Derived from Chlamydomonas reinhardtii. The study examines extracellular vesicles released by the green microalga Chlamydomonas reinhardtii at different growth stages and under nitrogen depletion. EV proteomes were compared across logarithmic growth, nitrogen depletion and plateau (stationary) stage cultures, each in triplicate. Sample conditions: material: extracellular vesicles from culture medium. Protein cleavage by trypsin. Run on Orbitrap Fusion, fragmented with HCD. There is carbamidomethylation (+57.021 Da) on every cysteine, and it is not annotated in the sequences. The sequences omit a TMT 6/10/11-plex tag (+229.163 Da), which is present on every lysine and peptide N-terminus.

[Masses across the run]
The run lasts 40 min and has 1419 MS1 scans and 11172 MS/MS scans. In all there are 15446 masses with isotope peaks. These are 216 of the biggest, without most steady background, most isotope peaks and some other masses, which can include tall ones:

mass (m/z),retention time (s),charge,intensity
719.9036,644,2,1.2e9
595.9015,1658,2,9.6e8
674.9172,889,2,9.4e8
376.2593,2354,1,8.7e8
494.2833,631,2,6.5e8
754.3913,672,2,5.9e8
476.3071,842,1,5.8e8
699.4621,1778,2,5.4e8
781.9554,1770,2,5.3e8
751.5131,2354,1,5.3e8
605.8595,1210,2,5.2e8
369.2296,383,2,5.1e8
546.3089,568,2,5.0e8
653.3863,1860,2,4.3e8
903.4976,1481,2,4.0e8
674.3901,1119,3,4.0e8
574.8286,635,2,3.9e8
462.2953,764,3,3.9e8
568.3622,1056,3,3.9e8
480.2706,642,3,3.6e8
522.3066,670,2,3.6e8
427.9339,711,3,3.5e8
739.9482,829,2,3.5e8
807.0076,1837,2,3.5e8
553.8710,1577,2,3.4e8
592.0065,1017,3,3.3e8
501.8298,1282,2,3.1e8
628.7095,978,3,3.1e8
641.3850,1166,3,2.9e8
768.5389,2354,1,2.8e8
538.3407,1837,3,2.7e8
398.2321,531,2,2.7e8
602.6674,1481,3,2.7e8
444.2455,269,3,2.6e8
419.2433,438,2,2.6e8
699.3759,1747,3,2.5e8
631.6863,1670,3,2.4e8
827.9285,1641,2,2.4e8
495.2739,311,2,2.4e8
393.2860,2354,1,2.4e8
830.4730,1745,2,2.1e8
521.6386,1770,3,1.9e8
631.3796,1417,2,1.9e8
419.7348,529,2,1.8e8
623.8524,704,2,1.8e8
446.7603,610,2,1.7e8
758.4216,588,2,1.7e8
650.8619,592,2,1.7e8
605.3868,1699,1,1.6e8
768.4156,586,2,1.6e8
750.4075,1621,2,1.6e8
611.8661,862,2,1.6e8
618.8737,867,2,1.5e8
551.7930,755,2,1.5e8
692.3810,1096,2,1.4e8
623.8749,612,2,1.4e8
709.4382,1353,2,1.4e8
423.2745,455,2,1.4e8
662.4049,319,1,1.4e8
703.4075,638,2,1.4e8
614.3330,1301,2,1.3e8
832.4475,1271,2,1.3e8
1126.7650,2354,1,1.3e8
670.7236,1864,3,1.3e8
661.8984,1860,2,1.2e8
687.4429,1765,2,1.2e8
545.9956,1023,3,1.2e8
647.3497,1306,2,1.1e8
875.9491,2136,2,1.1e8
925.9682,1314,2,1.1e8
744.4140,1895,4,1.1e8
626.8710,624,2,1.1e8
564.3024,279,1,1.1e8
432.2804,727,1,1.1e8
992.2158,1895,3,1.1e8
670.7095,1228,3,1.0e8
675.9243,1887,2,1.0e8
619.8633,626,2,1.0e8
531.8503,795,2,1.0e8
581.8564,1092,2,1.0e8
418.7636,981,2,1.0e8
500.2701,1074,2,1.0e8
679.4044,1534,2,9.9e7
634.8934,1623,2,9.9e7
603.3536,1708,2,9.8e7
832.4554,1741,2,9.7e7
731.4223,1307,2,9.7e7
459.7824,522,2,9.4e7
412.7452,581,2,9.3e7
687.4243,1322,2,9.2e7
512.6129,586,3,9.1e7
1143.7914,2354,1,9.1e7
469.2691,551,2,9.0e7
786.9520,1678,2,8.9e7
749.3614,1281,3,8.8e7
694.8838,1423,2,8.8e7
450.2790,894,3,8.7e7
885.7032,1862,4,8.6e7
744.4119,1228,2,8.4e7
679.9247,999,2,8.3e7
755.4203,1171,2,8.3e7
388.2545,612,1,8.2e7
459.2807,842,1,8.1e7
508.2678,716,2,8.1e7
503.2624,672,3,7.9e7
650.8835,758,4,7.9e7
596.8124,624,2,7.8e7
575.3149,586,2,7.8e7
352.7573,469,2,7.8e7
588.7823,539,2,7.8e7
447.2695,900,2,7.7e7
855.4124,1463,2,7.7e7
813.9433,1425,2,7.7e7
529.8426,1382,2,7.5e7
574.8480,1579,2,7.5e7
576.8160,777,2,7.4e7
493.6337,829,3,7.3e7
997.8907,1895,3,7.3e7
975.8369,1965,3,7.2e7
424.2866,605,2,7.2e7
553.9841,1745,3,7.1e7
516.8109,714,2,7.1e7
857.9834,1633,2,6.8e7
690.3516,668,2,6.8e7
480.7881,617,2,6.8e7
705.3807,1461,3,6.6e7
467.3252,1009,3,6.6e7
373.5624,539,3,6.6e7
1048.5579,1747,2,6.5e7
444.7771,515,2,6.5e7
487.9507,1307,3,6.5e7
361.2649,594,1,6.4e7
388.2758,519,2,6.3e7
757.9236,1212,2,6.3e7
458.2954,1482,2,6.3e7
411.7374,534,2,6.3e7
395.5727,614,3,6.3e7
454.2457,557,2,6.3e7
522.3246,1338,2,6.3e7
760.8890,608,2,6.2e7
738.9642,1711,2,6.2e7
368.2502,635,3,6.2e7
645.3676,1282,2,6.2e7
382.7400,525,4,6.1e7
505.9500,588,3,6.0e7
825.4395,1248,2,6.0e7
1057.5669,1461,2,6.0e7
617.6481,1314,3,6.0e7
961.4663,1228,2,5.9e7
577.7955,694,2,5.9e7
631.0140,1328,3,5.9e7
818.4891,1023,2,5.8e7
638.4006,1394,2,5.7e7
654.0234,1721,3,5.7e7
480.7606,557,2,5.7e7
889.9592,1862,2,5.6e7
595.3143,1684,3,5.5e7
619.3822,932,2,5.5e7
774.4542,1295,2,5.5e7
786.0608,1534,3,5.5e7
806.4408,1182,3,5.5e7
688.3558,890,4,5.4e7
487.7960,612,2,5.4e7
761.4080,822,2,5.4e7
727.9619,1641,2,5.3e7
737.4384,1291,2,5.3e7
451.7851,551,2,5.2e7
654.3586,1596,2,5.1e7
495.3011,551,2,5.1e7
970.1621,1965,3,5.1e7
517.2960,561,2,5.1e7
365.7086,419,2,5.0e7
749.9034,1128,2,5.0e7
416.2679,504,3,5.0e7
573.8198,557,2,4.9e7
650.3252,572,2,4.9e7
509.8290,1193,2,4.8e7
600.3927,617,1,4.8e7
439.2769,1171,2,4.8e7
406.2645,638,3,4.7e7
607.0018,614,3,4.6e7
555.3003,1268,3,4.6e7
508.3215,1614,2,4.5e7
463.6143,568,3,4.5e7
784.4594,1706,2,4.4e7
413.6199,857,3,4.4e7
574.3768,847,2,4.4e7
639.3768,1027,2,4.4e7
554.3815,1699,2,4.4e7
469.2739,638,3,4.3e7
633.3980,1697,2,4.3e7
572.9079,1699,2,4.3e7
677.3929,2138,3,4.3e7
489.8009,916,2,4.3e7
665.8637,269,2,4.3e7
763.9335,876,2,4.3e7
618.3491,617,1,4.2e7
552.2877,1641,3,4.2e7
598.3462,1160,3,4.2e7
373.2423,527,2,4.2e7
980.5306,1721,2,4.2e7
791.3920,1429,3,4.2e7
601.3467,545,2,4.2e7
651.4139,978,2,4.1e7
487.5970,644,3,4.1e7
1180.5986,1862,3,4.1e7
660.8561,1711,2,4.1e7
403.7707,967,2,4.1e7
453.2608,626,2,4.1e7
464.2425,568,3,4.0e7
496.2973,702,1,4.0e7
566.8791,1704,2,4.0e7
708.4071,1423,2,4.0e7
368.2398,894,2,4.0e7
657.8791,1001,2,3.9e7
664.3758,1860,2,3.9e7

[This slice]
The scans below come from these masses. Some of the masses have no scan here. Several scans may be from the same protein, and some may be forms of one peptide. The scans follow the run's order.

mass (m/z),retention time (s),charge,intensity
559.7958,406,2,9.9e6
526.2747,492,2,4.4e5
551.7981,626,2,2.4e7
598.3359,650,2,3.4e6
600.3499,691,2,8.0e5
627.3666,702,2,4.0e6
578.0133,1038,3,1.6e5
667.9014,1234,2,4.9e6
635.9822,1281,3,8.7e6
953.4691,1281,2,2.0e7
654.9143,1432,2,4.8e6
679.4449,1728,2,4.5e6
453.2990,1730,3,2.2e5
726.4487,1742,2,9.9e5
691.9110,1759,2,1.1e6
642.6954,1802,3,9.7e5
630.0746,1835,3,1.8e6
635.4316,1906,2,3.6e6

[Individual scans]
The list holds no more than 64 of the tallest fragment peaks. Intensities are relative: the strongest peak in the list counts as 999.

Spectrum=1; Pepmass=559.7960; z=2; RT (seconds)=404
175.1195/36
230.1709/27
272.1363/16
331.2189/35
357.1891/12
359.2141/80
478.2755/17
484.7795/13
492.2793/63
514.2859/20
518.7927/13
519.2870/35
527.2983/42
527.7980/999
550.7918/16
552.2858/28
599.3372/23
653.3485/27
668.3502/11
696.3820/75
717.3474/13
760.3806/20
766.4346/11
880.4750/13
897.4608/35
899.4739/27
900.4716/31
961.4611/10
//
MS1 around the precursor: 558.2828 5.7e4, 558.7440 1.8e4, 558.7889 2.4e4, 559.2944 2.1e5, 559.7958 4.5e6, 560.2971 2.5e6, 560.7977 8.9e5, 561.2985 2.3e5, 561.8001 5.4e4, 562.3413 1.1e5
Interpreted peaks: y1 +R 175.1195 | y6 760.3806 | b1 +E 359.2141 | b4 +PM[Oxidation]N 717.3474 | y2-NH3 272.1363 | y6-CH4SO 696.3820 | b4-CH4SO 653.3485 | b5-CH4SO 766.4346 | b6-CH4SO 880.4750 | a1 331.2189 | p-CH4SO^2 527.7980 | p-H2O^2 550.7918 | tag ion 230.1709
Peptide: EPM[Oxidation]NINR, strong, 90%
Protein: Flagellar associated protein (CHLRE_02g077750v5, A0A2K3E094)

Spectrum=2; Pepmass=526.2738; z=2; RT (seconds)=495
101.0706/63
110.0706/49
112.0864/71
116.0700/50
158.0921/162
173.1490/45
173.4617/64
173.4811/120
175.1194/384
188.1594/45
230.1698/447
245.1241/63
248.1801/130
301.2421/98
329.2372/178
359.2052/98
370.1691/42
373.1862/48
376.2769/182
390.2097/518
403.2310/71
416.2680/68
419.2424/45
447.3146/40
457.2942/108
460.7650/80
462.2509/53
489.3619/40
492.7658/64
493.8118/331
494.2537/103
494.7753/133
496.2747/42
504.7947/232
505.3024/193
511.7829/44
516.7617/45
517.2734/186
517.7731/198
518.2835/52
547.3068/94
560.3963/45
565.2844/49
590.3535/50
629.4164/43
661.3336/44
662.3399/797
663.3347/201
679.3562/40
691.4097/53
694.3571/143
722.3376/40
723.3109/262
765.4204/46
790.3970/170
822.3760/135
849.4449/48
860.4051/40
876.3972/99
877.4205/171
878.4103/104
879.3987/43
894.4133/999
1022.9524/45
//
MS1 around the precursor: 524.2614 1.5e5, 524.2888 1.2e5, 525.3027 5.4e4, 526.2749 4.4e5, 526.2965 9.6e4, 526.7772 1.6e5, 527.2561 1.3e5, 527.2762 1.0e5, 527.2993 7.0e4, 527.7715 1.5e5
Interpreted peaks: y1 +R 175.1194 | y3 +QS 390.2097 | y6 +SMD 723.3109 | b1 +V 329.2372 | b2 +S 416.2680 | b3 +M 547.3068 | b4 +D 662.3399 | b5 +Q 790.3970 | b6 +S 877.4205 | y1-NH3 158.0921 | y2-NH3 245.1241 | y3-NH3 373.1862 | b6-NH3 860.4051 | a1 301.2421 | p-H2O^2 517.2734 | imm(Q) 101.0706 | imm(R-NH3) 112.0864 | tag ion 230.1698 | p-H2O^2 M+1 517.7731
Peptide: VSMDQSR, strong, 95%
Protein: DNA-directed RNA polymerase subunit beta'' (rpoC2, Q7PCJ6)

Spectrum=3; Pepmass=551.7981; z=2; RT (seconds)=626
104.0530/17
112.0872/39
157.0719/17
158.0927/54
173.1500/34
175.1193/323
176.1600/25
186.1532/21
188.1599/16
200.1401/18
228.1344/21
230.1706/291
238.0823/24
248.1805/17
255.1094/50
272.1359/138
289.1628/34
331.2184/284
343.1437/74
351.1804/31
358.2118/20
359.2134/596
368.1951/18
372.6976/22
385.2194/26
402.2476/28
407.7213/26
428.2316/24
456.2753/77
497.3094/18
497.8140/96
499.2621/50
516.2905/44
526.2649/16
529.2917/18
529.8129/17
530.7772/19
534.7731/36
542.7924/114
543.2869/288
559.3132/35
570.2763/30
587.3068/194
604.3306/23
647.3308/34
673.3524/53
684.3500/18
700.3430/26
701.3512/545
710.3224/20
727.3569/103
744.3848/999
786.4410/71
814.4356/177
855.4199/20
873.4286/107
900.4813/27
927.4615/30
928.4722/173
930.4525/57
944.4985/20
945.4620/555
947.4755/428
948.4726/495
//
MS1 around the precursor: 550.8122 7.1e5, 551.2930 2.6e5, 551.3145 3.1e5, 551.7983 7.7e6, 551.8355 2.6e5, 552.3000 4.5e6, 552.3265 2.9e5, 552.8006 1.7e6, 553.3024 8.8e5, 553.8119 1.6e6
Compared with scan 1, the neutral mass is about 16.00 Da lighter. The peaks in common include scan 1's b1 and y1. Moved by the same mass: scan 1's b4 to 701.3512, y6 to 744.3848.
Interpreted peaks: y1 +R 175.1193 | y2 +N 289.1628 | y3 +I 402.2476 | y4 +N 516.2905 | y5 +M 647.3308 | y6 +P 744.3848 | y6^2 372.6976 | b1 +E 359.2134 | b3 +PM 587.3068 | b4 +N 701.3512 | b5 +I 814.4356 | b6 +N 928.4722 | y1-NH3 158.0927 | y2-NH3 272.1359 | y3-NH3 385.2194 | y4-NH3 499.2621 | y6-NH3 727.3569 | a1 331.2184 | a3 559.3132 | a4 673.3524 | a5 786.4410 | a6 900.4813 | p-H2O^2 542.7924 | p-NH3^2 543.2869 | internal-NI-CO 200.1401 | internal-NI 228.1344 | internal-PMN 343.1437 | internal-PMNIN 570.2763 | imm(M) 104.0530 | imm(R-NH3) 112.0872 | tag ion 230.1706
Peptide: EPMNINR, very strong, 98%
Protein: Flagellar associated protein (CHLRE_02g077750v5, A0A2K3E094)

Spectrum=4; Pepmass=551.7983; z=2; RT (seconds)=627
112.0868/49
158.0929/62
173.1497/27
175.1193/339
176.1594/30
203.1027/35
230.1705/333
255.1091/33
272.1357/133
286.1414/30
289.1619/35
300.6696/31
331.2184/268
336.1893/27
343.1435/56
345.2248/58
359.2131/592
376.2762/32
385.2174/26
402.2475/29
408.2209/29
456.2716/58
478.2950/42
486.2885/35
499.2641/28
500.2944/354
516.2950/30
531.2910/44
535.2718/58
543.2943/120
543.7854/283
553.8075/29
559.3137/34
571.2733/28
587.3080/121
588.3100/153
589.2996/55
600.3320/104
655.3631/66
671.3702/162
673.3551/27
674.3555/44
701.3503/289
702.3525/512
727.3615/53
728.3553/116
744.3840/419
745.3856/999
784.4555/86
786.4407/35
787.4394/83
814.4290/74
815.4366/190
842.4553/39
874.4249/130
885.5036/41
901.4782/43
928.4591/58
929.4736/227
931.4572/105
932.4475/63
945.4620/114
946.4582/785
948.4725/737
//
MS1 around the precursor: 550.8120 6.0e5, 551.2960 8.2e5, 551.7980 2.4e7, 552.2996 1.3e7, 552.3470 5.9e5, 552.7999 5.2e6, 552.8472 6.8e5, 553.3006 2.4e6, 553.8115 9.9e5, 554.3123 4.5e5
The same precursor as scan 3 and at about the same time. Recurring here: scan 3's b3, b4, b5, y1, y2, y3, y4 and y6.
Interpreted peaks: y1 +R 175.1193 | y2 +N 289.1619 | y3 +I 402.2475 | y4 +N 516.2950 | y6 +PM 744.3840 | b1 +E 359.2131 | b2 +P 456.2716 | b3 +M 587.3080 | b4 +N 701.3503 | b5 +I 814.4290 | y1-NH3 158.0929 | y2-NH3 272.1357 | y3-NH3 385.2174 | y4-NH3 499.2641 | y6-NH3 727.3615 | a1 331.2184 | a3 559.3137 | a4 673.3551 | a5 786.4407 | internal-PMN 343.1435 | imm(R-NH3) 112.0868 | tag ion 230.1705
Peptide: EPMNINR, very strong, 99%
Protein: Flagellar associated protein (CHLRE_02g077750v5, A0A2K3E094)

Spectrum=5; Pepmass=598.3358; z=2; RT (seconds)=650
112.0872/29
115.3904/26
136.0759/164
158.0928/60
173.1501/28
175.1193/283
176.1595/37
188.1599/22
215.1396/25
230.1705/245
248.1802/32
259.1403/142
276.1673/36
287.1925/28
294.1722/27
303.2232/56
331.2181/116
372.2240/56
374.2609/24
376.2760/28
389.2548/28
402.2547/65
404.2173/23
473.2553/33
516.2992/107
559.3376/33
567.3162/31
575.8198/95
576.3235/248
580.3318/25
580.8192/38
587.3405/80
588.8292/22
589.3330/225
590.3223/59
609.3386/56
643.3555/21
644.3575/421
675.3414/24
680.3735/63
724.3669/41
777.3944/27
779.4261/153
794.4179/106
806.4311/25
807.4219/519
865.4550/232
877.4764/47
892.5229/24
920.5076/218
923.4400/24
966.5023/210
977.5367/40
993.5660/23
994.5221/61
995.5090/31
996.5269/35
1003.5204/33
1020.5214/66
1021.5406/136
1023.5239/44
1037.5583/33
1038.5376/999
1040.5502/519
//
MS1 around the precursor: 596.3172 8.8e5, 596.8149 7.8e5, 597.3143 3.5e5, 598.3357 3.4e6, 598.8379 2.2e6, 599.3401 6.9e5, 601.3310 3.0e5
Interpreted peaks: y1 +R 175.1193 | y2 +T 276.1673 | y3 +L 389.2548 | y5 +GY 609.3386 | y6 +A 680.3735 | y7 +N 794.4179 | y8 +A 865.4550 | b1 +T 331.2181 | b2 +A 402.2547 | b3 +N 516.2992 | b4 +A 587.3405 | b5 +G 644.3575 | b6 +Y 807.4219 | b7 +L 920.5076 | y1-NH3 158.0928 | y2-NH3 259.1403 | y3-NH3 372.2240 | y7-NH3 777.3944 | a1 303.2232 | a2 374.2609 | a4 559.3376 | a6 779.4261 | p-H2O^2 589.3330 | internal-LT 215.1396 | imm(R-NH3) 112.0872 | imm(Y) 136.0759 | tag ion 230.1705
Peptide: TANAGYLTR, very strong, 99%
Protein: DNA-directed RNA polymerase subunit beta'' (rpoC2, Q7PCJ6)

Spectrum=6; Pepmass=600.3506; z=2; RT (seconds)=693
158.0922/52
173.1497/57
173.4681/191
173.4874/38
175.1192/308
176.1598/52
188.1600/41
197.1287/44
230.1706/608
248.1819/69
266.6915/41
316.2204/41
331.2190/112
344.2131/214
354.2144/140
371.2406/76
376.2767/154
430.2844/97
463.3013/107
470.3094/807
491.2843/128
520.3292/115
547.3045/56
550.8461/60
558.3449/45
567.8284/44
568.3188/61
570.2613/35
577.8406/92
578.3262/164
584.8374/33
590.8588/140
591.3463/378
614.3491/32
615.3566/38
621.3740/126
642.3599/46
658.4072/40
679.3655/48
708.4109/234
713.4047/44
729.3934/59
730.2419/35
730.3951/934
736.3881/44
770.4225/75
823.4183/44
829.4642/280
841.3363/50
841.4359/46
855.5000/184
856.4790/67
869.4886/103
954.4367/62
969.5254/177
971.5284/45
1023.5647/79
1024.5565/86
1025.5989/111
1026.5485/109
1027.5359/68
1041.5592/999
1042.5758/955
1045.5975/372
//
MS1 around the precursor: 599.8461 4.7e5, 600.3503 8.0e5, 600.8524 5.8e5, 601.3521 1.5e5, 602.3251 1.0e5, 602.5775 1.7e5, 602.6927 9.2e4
Interpreted peaks: y1 +R 175.1192 | y3 +PV 371.2406 | y4 +V 470.3094 | y6 +GD 642.3599 | y7 +Q 770.4225 | y8 +V 869.4886 | b1 +T 331.2190 | b2 +V 430.2844 | b3 +Q 558.3449 | b5 +GD 730.3951 | b6 +V 829.4642 | b8 +PV 1025.5989 | y1-NH3 158.0922 | y3-NH3 354.2144 | p-H2O^2 591.3463 | tag ion 230.1706
Peptide: TVQGDVPVR, very strong, 99%
Protein: Protein transport protein SEC23 (CHLRE_10g447350v5, A0A2K3DAX9)

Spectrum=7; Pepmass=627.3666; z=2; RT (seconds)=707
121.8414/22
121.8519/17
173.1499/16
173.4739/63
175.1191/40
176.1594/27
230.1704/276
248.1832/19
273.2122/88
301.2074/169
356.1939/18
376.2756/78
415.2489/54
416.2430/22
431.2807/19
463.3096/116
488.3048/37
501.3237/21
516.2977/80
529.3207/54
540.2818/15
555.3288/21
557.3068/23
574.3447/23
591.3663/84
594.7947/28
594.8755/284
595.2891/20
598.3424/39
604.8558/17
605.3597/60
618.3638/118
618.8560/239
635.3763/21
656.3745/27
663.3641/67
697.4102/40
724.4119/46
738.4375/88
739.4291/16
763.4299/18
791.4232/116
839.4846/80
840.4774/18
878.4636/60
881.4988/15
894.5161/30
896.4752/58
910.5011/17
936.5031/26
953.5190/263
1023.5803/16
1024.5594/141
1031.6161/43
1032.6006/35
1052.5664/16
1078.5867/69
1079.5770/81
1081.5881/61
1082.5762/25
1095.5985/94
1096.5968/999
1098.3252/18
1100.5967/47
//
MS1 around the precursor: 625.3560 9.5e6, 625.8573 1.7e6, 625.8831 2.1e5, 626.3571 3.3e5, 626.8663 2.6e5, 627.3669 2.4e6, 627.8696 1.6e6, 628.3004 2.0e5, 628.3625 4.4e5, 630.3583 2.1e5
Interpreted peaks: y1 +K 376.2756 | y2 +S 463.3096 | y3 +Q 591.3663 | y4 +F 738.4375 | y5 +T 839.4846 | y6 +N 953.5190 | b1 +A 301.2074 | b2 +N 415.2489 | b3 +T 516.2977 | b4 +F 663.3641 | b5 +Q 791.4232 | b6 +S 878.4636 | y3-NH3 574.3447 | y6-NH3 936.5031 | a1 273.2122 | a3 488.3048 | a5 763.4299 | p-H2O^2 618.3638 | p-NH3^2 618.8560 | tag ion 230.1704
Peptide: ANTFQSK, very strong, 99%
Protein: DNA-directed RNA polymerase subunit beta'' (rpoC2, Q7PCJ6)

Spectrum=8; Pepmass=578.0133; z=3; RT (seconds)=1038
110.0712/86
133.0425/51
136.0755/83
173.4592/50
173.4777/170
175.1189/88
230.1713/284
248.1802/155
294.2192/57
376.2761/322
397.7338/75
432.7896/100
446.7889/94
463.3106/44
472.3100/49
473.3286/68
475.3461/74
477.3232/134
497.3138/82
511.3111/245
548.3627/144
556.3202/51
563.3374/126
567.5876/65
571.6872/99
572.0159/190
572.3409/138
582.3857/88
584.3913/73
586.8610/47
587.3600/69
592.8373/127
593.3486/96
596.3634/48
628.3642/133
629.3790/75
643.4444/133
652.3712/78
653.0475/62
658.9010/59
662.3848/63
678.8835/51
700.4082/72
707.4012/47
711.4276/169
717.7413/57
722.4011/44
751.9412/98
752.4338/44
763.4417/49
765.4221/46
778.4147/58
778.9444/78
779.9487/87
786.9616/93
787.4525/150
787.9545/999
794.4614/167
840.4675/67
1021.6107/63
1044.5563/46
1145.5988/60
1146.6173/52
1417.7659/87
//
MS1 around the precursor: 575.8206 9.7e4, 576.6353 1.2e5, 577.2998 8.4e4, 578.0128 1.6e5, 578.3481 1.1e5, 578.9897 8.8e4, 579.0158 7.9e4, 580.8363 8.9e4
Interpreted peaks: y1 +K 376.2761 | y2 +T 477.3232 | y3 +A 548.3627 | y4 +Y 711.4276 | y5 +E 840.4675 | y7 +GF 1044.5563 | y8 +T 1145.5988 | b1^2 +K 294.2192 | b4^2 +TGF 446.7889 | b5 +E 1021.6107 | b5^2 511.3111 | b6^2 +Y 592.8373 | b7^2 +A 628.3642 | b8^2 +T 678.8835 | p-H2O^3 572.0159 | p-NH3^3 572.3409 | imm(Y) 136.0755 | tag ion 230.1713
Peptide: KTGFEYATK, very strong, 99%
Protein: DNA-directed RNA polymerase subunit beta'' (rpoC2, Q7PCJ6)

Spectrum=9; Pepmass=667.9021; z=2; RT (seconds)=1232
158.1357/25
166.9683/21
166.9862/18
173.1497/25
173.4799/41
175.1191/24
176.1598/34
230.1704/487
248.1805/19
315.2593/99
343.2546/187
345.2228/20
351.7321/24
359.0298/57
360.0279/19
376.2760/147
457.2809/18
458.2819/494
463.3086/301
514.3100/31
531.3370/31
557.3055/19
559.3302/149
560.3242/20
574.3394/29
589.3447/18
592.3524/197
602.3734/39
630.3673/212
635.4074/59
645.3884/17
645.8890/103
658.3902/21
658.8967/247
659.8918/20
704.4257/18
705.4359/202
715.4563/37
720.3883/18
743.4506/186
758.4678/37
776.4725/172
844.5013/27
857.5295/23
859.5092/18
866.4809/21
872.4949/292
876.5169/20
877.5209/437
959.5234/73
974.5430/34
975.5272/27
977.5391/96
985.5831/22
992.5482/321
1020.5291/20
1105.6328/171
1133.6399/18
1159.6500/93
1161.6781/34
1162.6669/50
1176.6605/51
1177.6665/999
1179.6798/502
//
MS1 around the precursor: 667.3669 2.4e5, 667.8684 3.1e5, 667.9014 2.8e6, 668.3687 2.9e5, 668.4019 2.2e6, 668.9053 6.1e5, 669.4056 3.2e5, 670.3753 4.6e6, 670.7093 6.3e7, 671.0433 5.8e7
Interpreted peaks: y1 +K 376.2760 | y2 +S 463.3086 | y3 +E 592.3524 | y4 +L 705.4359 | y5 +A 776.4725 | y6 +T 877.5209 | y7 +D 992.5482 | b1 +L 343.2546 | b2 +D 458.2819 | b3 +T 559.3302 | b4 +A 630.3673 | b5 +L 743.4506 | b6 +E 872.4949 | b7 +S 959.5234 | y3-H2O 574.3394 | y5-H2O 758.4678 | y6-H2O 859.5092 | y7-H2O 974.5430 | y7-NH3 975.5272 | a1 315.2593 | a3 531.3370 | a4 602.3734 | a5 715.4563 | a6 844.5013 | p-H2O^2 658.8967 | tag ion 230.1704
Peptide: LDTALESK, very strong, 99%
Protein: DNA-directed RNA polymerase subunit beta'' (rpoC2, Q7PCJ6)

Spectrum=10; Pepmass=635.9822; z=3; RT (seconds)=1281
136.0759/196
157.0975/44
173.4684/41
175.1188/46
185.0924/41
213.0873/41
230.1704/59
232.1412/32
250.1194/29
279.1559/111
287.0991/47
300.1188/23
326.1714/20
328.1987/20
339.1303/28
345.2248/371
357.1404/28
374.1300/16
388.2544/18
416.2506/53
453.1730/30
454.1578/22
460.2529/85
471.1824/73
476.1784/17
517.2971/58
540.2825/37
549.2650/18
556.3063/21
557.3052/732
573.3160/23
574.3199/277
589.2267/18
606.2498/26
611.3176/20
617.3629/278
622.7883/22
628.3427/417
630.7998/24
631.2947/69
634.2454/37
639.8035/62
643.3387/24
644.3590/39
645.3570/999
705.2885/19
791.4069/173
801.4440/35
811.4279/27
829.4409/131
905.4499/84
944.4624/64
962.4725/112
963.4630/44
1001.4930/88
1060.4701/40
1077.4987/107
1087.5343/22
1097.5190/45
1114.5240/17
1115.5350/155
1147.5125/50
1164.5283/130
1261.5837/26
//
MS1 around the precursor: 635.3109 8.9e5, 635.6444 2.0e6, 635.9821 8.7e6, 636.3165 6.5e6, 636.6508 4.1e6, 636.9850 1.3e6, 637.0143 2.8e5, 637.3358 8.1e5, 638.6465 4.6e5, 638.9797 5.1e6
Interpreted peaks: y1 +R 175.1188 | y2 +G 232.1412 | y3 +L 345.2248 | y4 +D 460.2529 | y5 +P 557.3052 | y5^2 279.1559 | y6 +A 628.3427 | y7 +Y 791.4069 | y8 +N 905.4499 | y9 +G 962.4725 | y10 +N[Deamidated] 1077.4987 | y11 +S 1164.5283 | y12 +P 1261.5837 | y12^2 631.2947 | b1 +W 416.2506 | b2 +T 517.2971 | b3 +G 574.3199 | b4 +A 645.3570 | b6 +PS 829.4409 | b7 +N[Deamidated] 944.4624 | b8 +G 1001.4930 | b9 +N 1115.5350 | y3-NH3 328.1987 | y5-NH3 540.2825 | y6-NH3 611.3176 | y10-NH3 1060.4701 | y11-NH3 1147.5125 | y12-NH3^2 622.7883 | b3-H2O 556.3063 | b6-H2O 811.4279 | b9-H2O 1097.5190 | a1 388.2544 | a4 617.3629 | a6 801.4440 | a9 1087.5343 | internal-PS-CO 157.0975 | internal-PS 185.0924 | internal-PD 213.0873 | internal-N[Deamidated]GN 287.0991 | internal-PSN[Deamidated] 300.1188 | internal-PDL 326.1714 | internal-PSN[Deamidated]G 357.1404 | internal-SN[Deamidated]GN 374.1300 | internal-PSN[Deamidated]GN 471.1824 | internal-PSN[Deamidated]GNY 634.2454 | imm(Y) 136.0759 | tag ion 230.1704
Peptide: WTGAPSN[Deamidated]GNYAPDLGR, very strong, 98%
Protein: Flagellar associated protein (CHLRE_02g077750v5, A0A2K3E094)

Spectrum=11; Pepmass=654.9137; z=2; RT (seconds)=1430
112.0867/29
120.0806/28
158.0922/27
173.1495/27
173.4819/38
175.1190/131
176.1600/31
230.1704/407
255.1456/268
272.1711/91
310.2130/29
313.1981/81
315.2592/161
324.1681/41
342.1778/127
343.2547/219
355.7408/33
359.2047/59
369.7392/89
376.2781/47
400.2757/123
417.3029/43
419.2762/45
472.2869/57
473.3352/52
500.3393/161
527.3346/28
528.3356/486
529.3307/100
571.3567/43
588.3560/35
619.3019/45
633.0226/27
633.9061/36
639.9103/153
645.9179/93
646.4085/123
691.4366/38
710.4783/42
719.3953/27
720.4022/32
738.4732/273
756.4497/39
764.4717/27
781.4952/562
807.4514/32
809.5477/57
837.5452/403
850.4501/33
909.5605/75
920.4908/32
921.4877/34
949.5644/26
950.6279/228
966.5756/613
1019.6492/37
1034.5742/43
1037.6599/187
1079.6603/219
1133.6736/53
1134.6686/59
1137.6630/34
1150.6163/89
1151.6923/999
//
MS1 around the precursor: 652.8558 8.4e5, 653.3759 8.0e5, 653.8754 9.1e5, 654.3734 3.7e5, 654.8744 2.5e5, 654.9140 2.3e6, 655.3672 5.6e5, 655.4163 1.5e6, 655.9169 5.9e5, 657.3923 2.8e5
Interpreted peaks: y1 +R 175.1190 | y2 +P 272.1711 | y3 +S 359.2047 | y4 +I 472.2869 | y5 +V 571.3567 | y7 +PL 781.4952 | y8 +Q 909.5605 | y9 +G 966.5756 | b1 +L 343.2547 | b2 +G 400.2757 | b3 +Q 528.3356 | b5 +PL 738.4732 | b6 +V 837.5452 | b7 +I 950.6279 | b8 +S 1037.6599 | y1-NH3 158.0922 | y2-NH3 255.1456 | y3-NH3 342.1778 | y7-NH3 764.4717 | b8-H2O 1019.6492 | a1 315.2592 | a3 500.3393 | a5 710.4783 | a6 809.5477 | p-H2O^2 645.9179 | p-NH3^2 646.4085 | internal-PLV 310.2130 | imm(R-NH3) 112.0867 | tag ion 230.1704
Peptide: LGQPLVISPR, very strong, 99%
Protein: DNA-directed RNA polymerase subunit beta'' (rpoC2, Q7PCJ6)

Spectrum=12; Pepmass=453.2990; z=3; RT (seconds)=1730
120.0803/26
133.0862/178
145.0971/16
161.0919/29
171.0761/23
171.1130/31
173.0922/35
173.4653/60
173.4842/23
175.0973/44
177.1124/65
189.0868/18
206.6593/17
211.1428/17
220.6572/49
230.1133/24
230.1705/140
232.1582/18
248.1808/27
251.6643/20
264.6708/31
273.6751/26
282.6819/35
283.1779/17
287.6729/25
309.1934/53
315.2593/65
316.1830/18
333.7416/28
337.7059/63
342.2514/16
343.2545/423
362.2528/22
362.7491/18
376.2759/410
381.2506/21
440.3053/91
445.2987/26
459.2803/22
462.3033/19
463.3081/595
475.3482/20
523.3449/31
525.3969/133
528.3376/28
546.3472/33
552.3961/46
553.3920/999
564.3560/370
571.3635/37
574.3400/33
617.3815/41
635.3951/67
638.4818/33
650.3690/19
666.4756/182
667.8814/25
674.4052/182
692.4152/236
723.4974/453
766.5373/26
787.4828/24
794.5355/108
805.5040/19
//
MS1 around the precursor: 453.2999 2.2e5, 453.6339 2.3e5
Interpreted peaks: y1 +K 376.2759 | y2 +S 463.3081 | y2^2 232.1582 | y3 +T 564.3560 | y3^2 282.6819 | y4 +A 635.3951 | y5 +G 692.4152 | y6 +L 805.5040 | b1 +L 343.2545 | b2 +P 440.3053 | b3 +L 553.3920 | b4 +L 666.4756 | b5 +G 723.4974 | b6 +A 794.5355 | y2-H2O 445.2987 | y3-H2O 546.3472 | y3-H2O^2 273.6751 | y4-H2O 617.3815 | y4-H2O^2 309.1934 | y5-H2O 674.4052 | y5-H2O^2 337.7059 | y6-H2O 787.4828 | a1 315.2593 | a3 525.3969 | a4 638.4818 | a6 766.5373 | internal-AT-CO 145.0971 | internal-TS-CO 161.0919 | internal-TS-H2O 171.0761 | internal-LG 171.1130 | internal-AT 173.0922 | internal-TS 189.0868 | internal-PL 211.1428 | internal-GAT 230.1133 | internal-PLLG 381.2506 | tag ion 230.1705
Peptide: LPLLGATSK, very strong, 99%
Protein: DNA-directed RNA polymerase subunit beta'' (rpoC2, Q7PCJ6)

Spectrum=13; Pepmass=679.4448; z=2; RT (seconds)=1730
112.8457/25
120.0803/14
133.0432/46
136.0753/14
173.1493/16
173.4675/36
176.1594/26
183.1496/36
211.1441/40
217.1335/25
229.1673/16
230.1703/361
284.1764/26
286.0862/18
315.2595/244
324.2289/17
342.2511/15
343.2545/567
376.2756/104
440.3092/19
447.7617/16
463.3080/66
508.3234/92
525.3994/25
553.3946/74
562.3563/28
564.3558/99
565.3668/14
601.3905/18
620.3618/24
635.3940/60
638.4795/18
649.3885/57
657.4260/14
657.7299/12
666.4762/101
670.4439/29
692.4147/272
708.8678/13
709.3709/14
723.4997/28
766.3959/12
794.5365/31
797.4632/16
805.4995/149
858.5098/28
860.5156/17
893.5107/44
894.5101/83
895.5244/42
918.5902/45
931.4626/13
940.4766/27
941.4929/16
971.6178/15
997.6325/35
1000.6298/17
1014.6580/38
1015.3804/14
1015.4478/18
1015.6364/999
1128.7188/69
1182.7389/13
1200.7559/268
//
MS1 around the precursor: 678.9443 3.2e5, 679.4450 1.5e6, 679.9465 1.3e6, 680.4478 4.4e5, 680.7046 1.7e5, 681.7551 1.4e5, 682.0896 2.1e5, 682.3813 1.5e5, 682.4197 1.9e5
Same neutral mass as scan 12, in a different charge state and at about the same time. The peaks in common include that scan's b5, b6, y1, y2, y3, y4, y5 and y6.
Interpreted peaks: y1 +K 376.2756 | y2 +S 463.3080 | y3 +T 564.3558 | y4 +A 635.3940 | y5 +G 692.4147 | y6 +L 805.4995 | y7 +L 918.5902 | y8 +P 1015.6364 | y8^2 508.3234 | b1 +L 343.2545 | b2 +P 440.3092 | b3 +L 553.3946 | b4 +L 666.4762 | b5 +G 723.4997 | b6 +A 794.5365 | y8-H2O 997.6325 | a1 315.2595 | a3 525.3994 | a4 638.4795 | p-H2O^2 670.4439 | internal-PL-CO 183.1496 | internal-PL 211.1441 | internal-PLL 324.2289 | tag ion 230.1703
Peptide: LPLLGATSK, very strong, 99%
Protein: DNA-directed RNA polymerase subunit beta'' (rpoC2, Q7PCJ6)

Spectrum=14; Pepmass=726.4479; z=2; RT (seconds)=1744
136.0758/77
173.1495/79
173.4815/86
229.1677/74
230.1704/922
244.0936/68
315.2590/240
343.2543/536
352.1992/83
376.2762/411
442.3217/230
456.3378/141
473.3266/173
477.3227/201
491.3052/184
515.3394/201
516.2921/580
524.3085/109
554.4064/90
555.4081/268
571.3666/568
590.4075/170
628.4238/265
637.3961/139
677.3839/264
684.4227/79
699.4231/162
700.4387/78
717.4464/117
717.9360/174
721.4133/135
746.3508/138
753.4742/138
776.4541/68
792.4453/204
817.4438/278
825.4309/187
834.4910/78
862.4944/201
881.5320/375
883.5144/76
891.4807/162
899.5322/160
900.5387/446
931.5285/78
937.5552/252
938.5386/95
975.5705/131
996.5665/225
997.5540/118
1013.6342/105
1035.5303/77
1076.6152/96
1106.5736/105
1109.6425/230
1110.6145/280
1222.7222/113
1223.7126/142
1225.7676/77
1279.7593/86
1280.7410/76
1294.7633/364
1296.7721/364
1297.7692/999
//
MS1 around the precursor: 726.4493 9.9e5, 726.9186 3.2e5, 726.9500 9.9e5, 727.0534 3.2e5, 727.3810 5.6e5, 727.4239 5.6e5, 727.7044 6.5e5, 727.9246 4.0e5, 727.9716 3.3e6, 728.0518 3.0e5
Interpreted peaks: y1 +K 376.2762 | y2 +T 477.3227 | y3 +L 590.4075 | y4 +Y 753.4742 | y5 +Q 881.5320 | y6 +D 996.5665 | y7 +L 1109.6425 | b1 +L 343.2543 | b2 +L 456.3378 | b3 +D 571.3666 | b4 +Q 699.4231 | b5 +Y 862.4944 | b6 +L 975.5705 | b7 +T 1076.6152 | a1 315.2590 | a5 834.4910 | p-H2O^2 717.4464 | p-NH3^2 717.9360 | imm(Y) 136.0758 | tag ion 230.1704
Peptide: LLDQYLTK, very strong, 99%
Protein: PsbP C-terminal domain-containing protein (CHLRE_08g362900v5, A0A2K3DGM6)
Another precursor seems to contribute: IATLPPDFPPR, charge 2, m/z 726.93; its peaks: b3 515.3394 | y4 516.2921 | b4 628.4238 | y7 825.4309 | b7 937.5552

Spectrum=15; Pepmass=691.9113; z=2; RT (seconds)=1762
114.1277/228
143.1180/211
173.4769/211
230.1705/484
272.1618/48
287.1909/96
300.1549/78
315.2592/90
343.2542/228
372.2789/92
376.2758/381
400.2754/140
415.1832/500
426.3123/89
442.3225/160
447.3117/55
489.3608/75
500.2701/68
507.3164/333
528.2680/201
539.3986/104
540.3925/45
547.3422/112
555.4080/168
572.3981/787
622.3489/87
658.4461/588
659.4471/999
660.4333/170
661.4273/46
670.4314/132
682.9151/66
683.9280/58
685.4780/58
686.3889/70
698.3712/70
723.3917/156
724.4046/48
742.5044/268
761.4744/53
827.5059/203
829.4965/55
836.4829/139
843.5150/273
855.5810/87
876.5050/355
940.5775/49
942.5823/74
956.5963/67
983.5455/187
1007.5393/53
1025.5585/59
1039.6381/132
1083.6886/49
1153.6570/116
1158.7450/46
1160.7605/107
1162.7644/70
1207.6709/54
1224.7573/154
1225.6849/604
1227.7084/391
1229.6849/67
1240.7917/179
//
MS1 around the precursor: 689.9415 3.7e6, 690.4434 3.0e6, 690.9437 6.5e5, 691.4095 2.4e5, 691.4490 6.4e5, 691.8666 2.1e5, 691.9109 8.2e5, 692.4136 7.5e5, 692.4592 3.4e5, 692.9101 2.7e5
Interpreted peaks: y1 +K 376.2758 | y2 +M 507.3164 | y3 +D 622.3489 | y4 +T 723.3917 | y5 +L 836.4829 | y6 +F 983.5455 | b1 +G 287.1909 | b2 +I 400.2754 | b3 +F 547.3422 | b4 +L 660.4333 | b5 +T 761.4744 | b6 +D 876.5050 | b7 +M 1007.5393 | a2 372.2789 | p-H2O^2 682.9151 | tag ion 230.1705
Peptide: GIFLTDMK, very strong, 99%
Protein: DNA-directed RNA polymerase subunit beta'' (rpoC2, Q7PCJ6)

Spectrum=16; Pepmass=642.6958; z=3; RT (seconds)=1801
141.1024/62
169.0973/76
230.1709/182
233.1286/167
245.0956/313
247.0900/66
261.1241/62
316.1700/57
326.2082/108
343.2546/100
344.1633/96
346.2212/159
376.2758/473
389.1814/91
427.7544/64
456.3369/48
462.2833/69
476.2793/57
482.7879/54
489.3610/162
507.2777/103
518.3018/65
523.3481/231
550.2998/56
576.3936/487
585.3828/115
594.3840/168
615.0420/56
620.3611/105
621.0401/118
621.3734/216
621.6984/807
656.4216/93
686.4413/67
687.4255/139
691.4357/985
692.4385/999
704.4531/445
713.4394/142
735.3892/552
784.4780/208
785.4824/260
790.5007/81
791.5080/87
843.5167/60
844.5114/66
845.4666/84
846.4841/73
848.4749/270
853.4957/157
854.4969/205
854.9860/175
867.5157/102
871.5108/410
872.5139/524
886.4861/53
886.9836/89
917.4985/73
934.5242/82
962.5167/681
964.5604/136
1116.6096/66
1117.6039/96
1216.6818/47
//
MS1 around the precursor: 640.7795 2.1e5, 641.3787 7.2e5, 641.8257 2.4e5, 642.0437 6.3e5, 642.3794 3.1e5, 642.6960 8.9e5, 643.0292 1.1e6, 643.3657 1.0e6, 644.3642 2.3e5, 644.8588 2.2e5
Interpreted peaks: y1 +K 376.2758 | y2 +L 489.3610 | y3 +S 576.3936 | y4 +Q 704.4531 | y5 +Y 867.5157 | y6 +P 964.5604 | y6^2 482.7879 | b2 +NY 507.2777 | b3 +L 620.3611 | b4 +D 735.3892 | b5 +L 848.4749 | b6 +N 962.5167 | y4-H2O 686.4413 | y4-NH3 687.4255 | a6 934.5242 | internal-PYQ 389.1814 | tag ion 230.1709
Peptide: NYLDLNPYQSLK, very strong, 99%
Protein: DNA-directed RNA polymerase subunit beta'' (rpoC2, Q7PCJ6)

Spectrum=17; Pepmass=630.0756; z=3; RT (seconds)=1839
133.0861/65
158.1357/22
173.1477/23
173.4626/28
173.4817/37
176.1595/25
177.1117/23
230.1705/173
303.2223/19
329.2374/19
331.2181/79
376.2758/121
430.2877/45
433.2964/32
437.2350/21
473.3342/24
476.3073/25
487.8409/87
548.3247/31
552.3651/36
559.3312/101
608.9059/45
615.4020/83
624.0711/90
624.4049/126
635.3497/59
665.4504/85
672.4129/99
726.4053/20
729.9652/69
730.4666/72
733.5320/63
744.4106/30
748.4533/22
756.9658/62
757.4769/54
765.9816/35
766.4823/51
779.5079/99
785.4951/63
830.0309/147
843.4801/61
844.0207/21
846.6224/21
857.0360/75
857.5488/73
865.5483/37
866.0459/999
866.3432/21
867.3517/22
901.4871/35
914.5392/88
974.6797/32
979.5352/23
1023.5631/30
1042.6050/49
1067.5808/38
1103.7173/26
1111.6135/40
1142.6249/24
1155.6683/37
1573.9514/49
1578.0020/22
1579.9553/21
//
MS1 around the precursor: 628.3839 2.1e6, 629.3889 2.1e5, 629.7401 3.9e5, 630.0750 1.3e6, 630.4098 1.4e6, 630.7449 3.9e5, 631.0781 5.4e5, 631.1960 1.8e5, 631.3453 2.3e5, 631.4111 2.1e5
Interpreted peaks: y1 +K 376.2758 | y2 +K 733.5320 | y3 +L 846.6224 | y4 +Q 974.6797 | y4^2 487.8409 | y5 +E 1103.7173 | y5^2 552.3651 | y6^2 +L 608.9059 | y7^2 +L 665.4504 | y8^2 +E 729.9652 | y9^2 +V 779.5079 | b1 +T 331.2181 | b2 +V 430.2877 | b3 +E 559.3312 | b4 +L 672.4129 | b5 +L 785.4951 | b6 +E 914.5392 | b7 +Q 1042.6050 | b8 +L 1155.6683 | b9^2 +K 756.9658 | b9-NH3^2 748.4533 | a1 303.2223 | p-H2O^3 624.0711 | p-NH3^3 624.4049 | tag ion 230.1705 | y8^2 M+1 730.4666
Peptide: TVELLEQLKK, very strong, 99%
Protein: DNA-directed RNA polymerase subunit beta'' (rpoC2, Q7PCJ6)

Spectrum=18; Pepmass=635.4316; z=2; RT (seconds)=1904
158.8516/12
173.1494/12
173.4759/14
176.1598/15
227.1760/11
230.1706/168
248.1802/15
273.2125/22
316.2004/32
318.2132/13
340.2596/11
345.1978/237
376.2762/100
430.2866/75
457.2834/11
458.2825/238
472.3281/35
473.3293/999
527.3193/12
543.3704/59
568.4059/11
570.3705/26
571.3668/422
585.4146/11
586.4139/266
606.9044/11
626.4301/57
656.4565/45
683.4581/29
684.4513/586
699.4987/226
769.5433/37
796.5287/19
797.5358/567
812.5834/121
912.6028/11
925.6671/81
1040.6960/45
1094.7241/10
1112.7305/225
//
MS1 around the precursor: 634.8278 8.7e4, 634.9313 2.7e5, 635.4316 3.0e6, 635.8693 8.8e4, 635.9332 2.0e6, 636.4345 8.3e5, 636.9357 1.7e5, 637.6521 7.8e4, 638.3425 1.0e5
Interpreted peaks: y1 +K 376.2762 | y2 +P 473.3293 | y3 +L 586.4139 | y4 +L 699.4987 | y5 +L 812.5834 | y6 +L 925.6671 | b1 +D 345.1978 | b2 +L 458.2825 | b3 +L 571.3668 | b4 +L 684.4513 | b5 +L 797.5358 | y3-H2O 568.4059 | a2 430.2866 | a3 543.3704 | a4 656.4565 | a5 769.5433 | p-H2O^2 626.4301 | internal-LL 227.1760 | internal-LLL 340.2596 | tag ion 230.1706
Peptide: DLLLLPK, very strong, 98%
Protein: DNA-directed RNA polymerase subunit beta'' (rpoC2, Q7PCJ6)

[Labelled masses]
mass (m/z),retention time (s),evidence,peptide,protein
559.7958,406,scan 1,EPM[Oxidation]NINR,Flagellar associated protein (A0A2K3E094)
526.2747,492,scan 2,VSMDQSR,rpoC2
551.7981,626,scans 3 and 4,EPMNINR,Flagellar associated protein (A0A2K3E094)
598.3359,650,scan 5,TANAGYLTR,rpoC2
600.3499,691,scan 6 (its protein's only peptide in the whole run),TVQGDVPVR,Protein transport protein SEC23 (A0A2K3DAX9) (rests on one peptide)
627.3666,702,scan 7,ANTFQSK,rpoC2
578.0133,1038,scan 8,KTGFEYATK,rpoC2
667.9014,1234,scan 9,LDTALESK,rpoC2
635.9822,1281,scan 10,WTGAPSN[Deamidated]GNYAPDLGR,Flagellar associated protein (A0A2K3E094)
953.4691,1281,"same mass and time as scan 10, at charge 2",WTGAPSN[Deamidated]GNYAPDLGR,Flagellar associated protein (A0A2K3E094)
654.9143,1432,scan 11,LGQPLVISPR,rpoC2
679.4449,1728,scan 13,LPLLGATSK,rpoC2
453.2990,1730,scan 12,LPLLGATSK,rpoC2
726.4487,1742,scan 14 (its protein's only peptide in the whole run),LLDQYLTK,PsbP C-terminal domain-containing protein (A0A2K3DGM6) (rests on one peptide)
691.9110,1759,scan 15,GIFLTDMK,rpoC2
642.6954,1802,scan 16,NYLDLNPYQSLK,rpoC2
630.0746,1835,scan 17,TVELLEQLKK,rpoC2
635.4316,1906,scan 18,DLLLLPK,rpoC2

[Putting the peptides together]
- Scans 1, 3, 4 and 10: 2 peptides of Flagellar associated protein (CHLRE_02g077750v5, A0A2K3E094). These scans cover residues 636-642 and 661-676 of its 773 residues.
- Scans 2, 5, 7, 8, 9, 11, 12, 13, 15, 16, 17 and 18: 11 peptides of DNA-directed RNA polymerase subunit beta'' (rpoC2, Q7PCJ6). These scans cover residues 138-155, 299-307, 328-335, 681-689, 805-811, 1339-1345, 1823-1829, 2011-2018, 2054-2065 and 2635-2644 of its 3120 residues.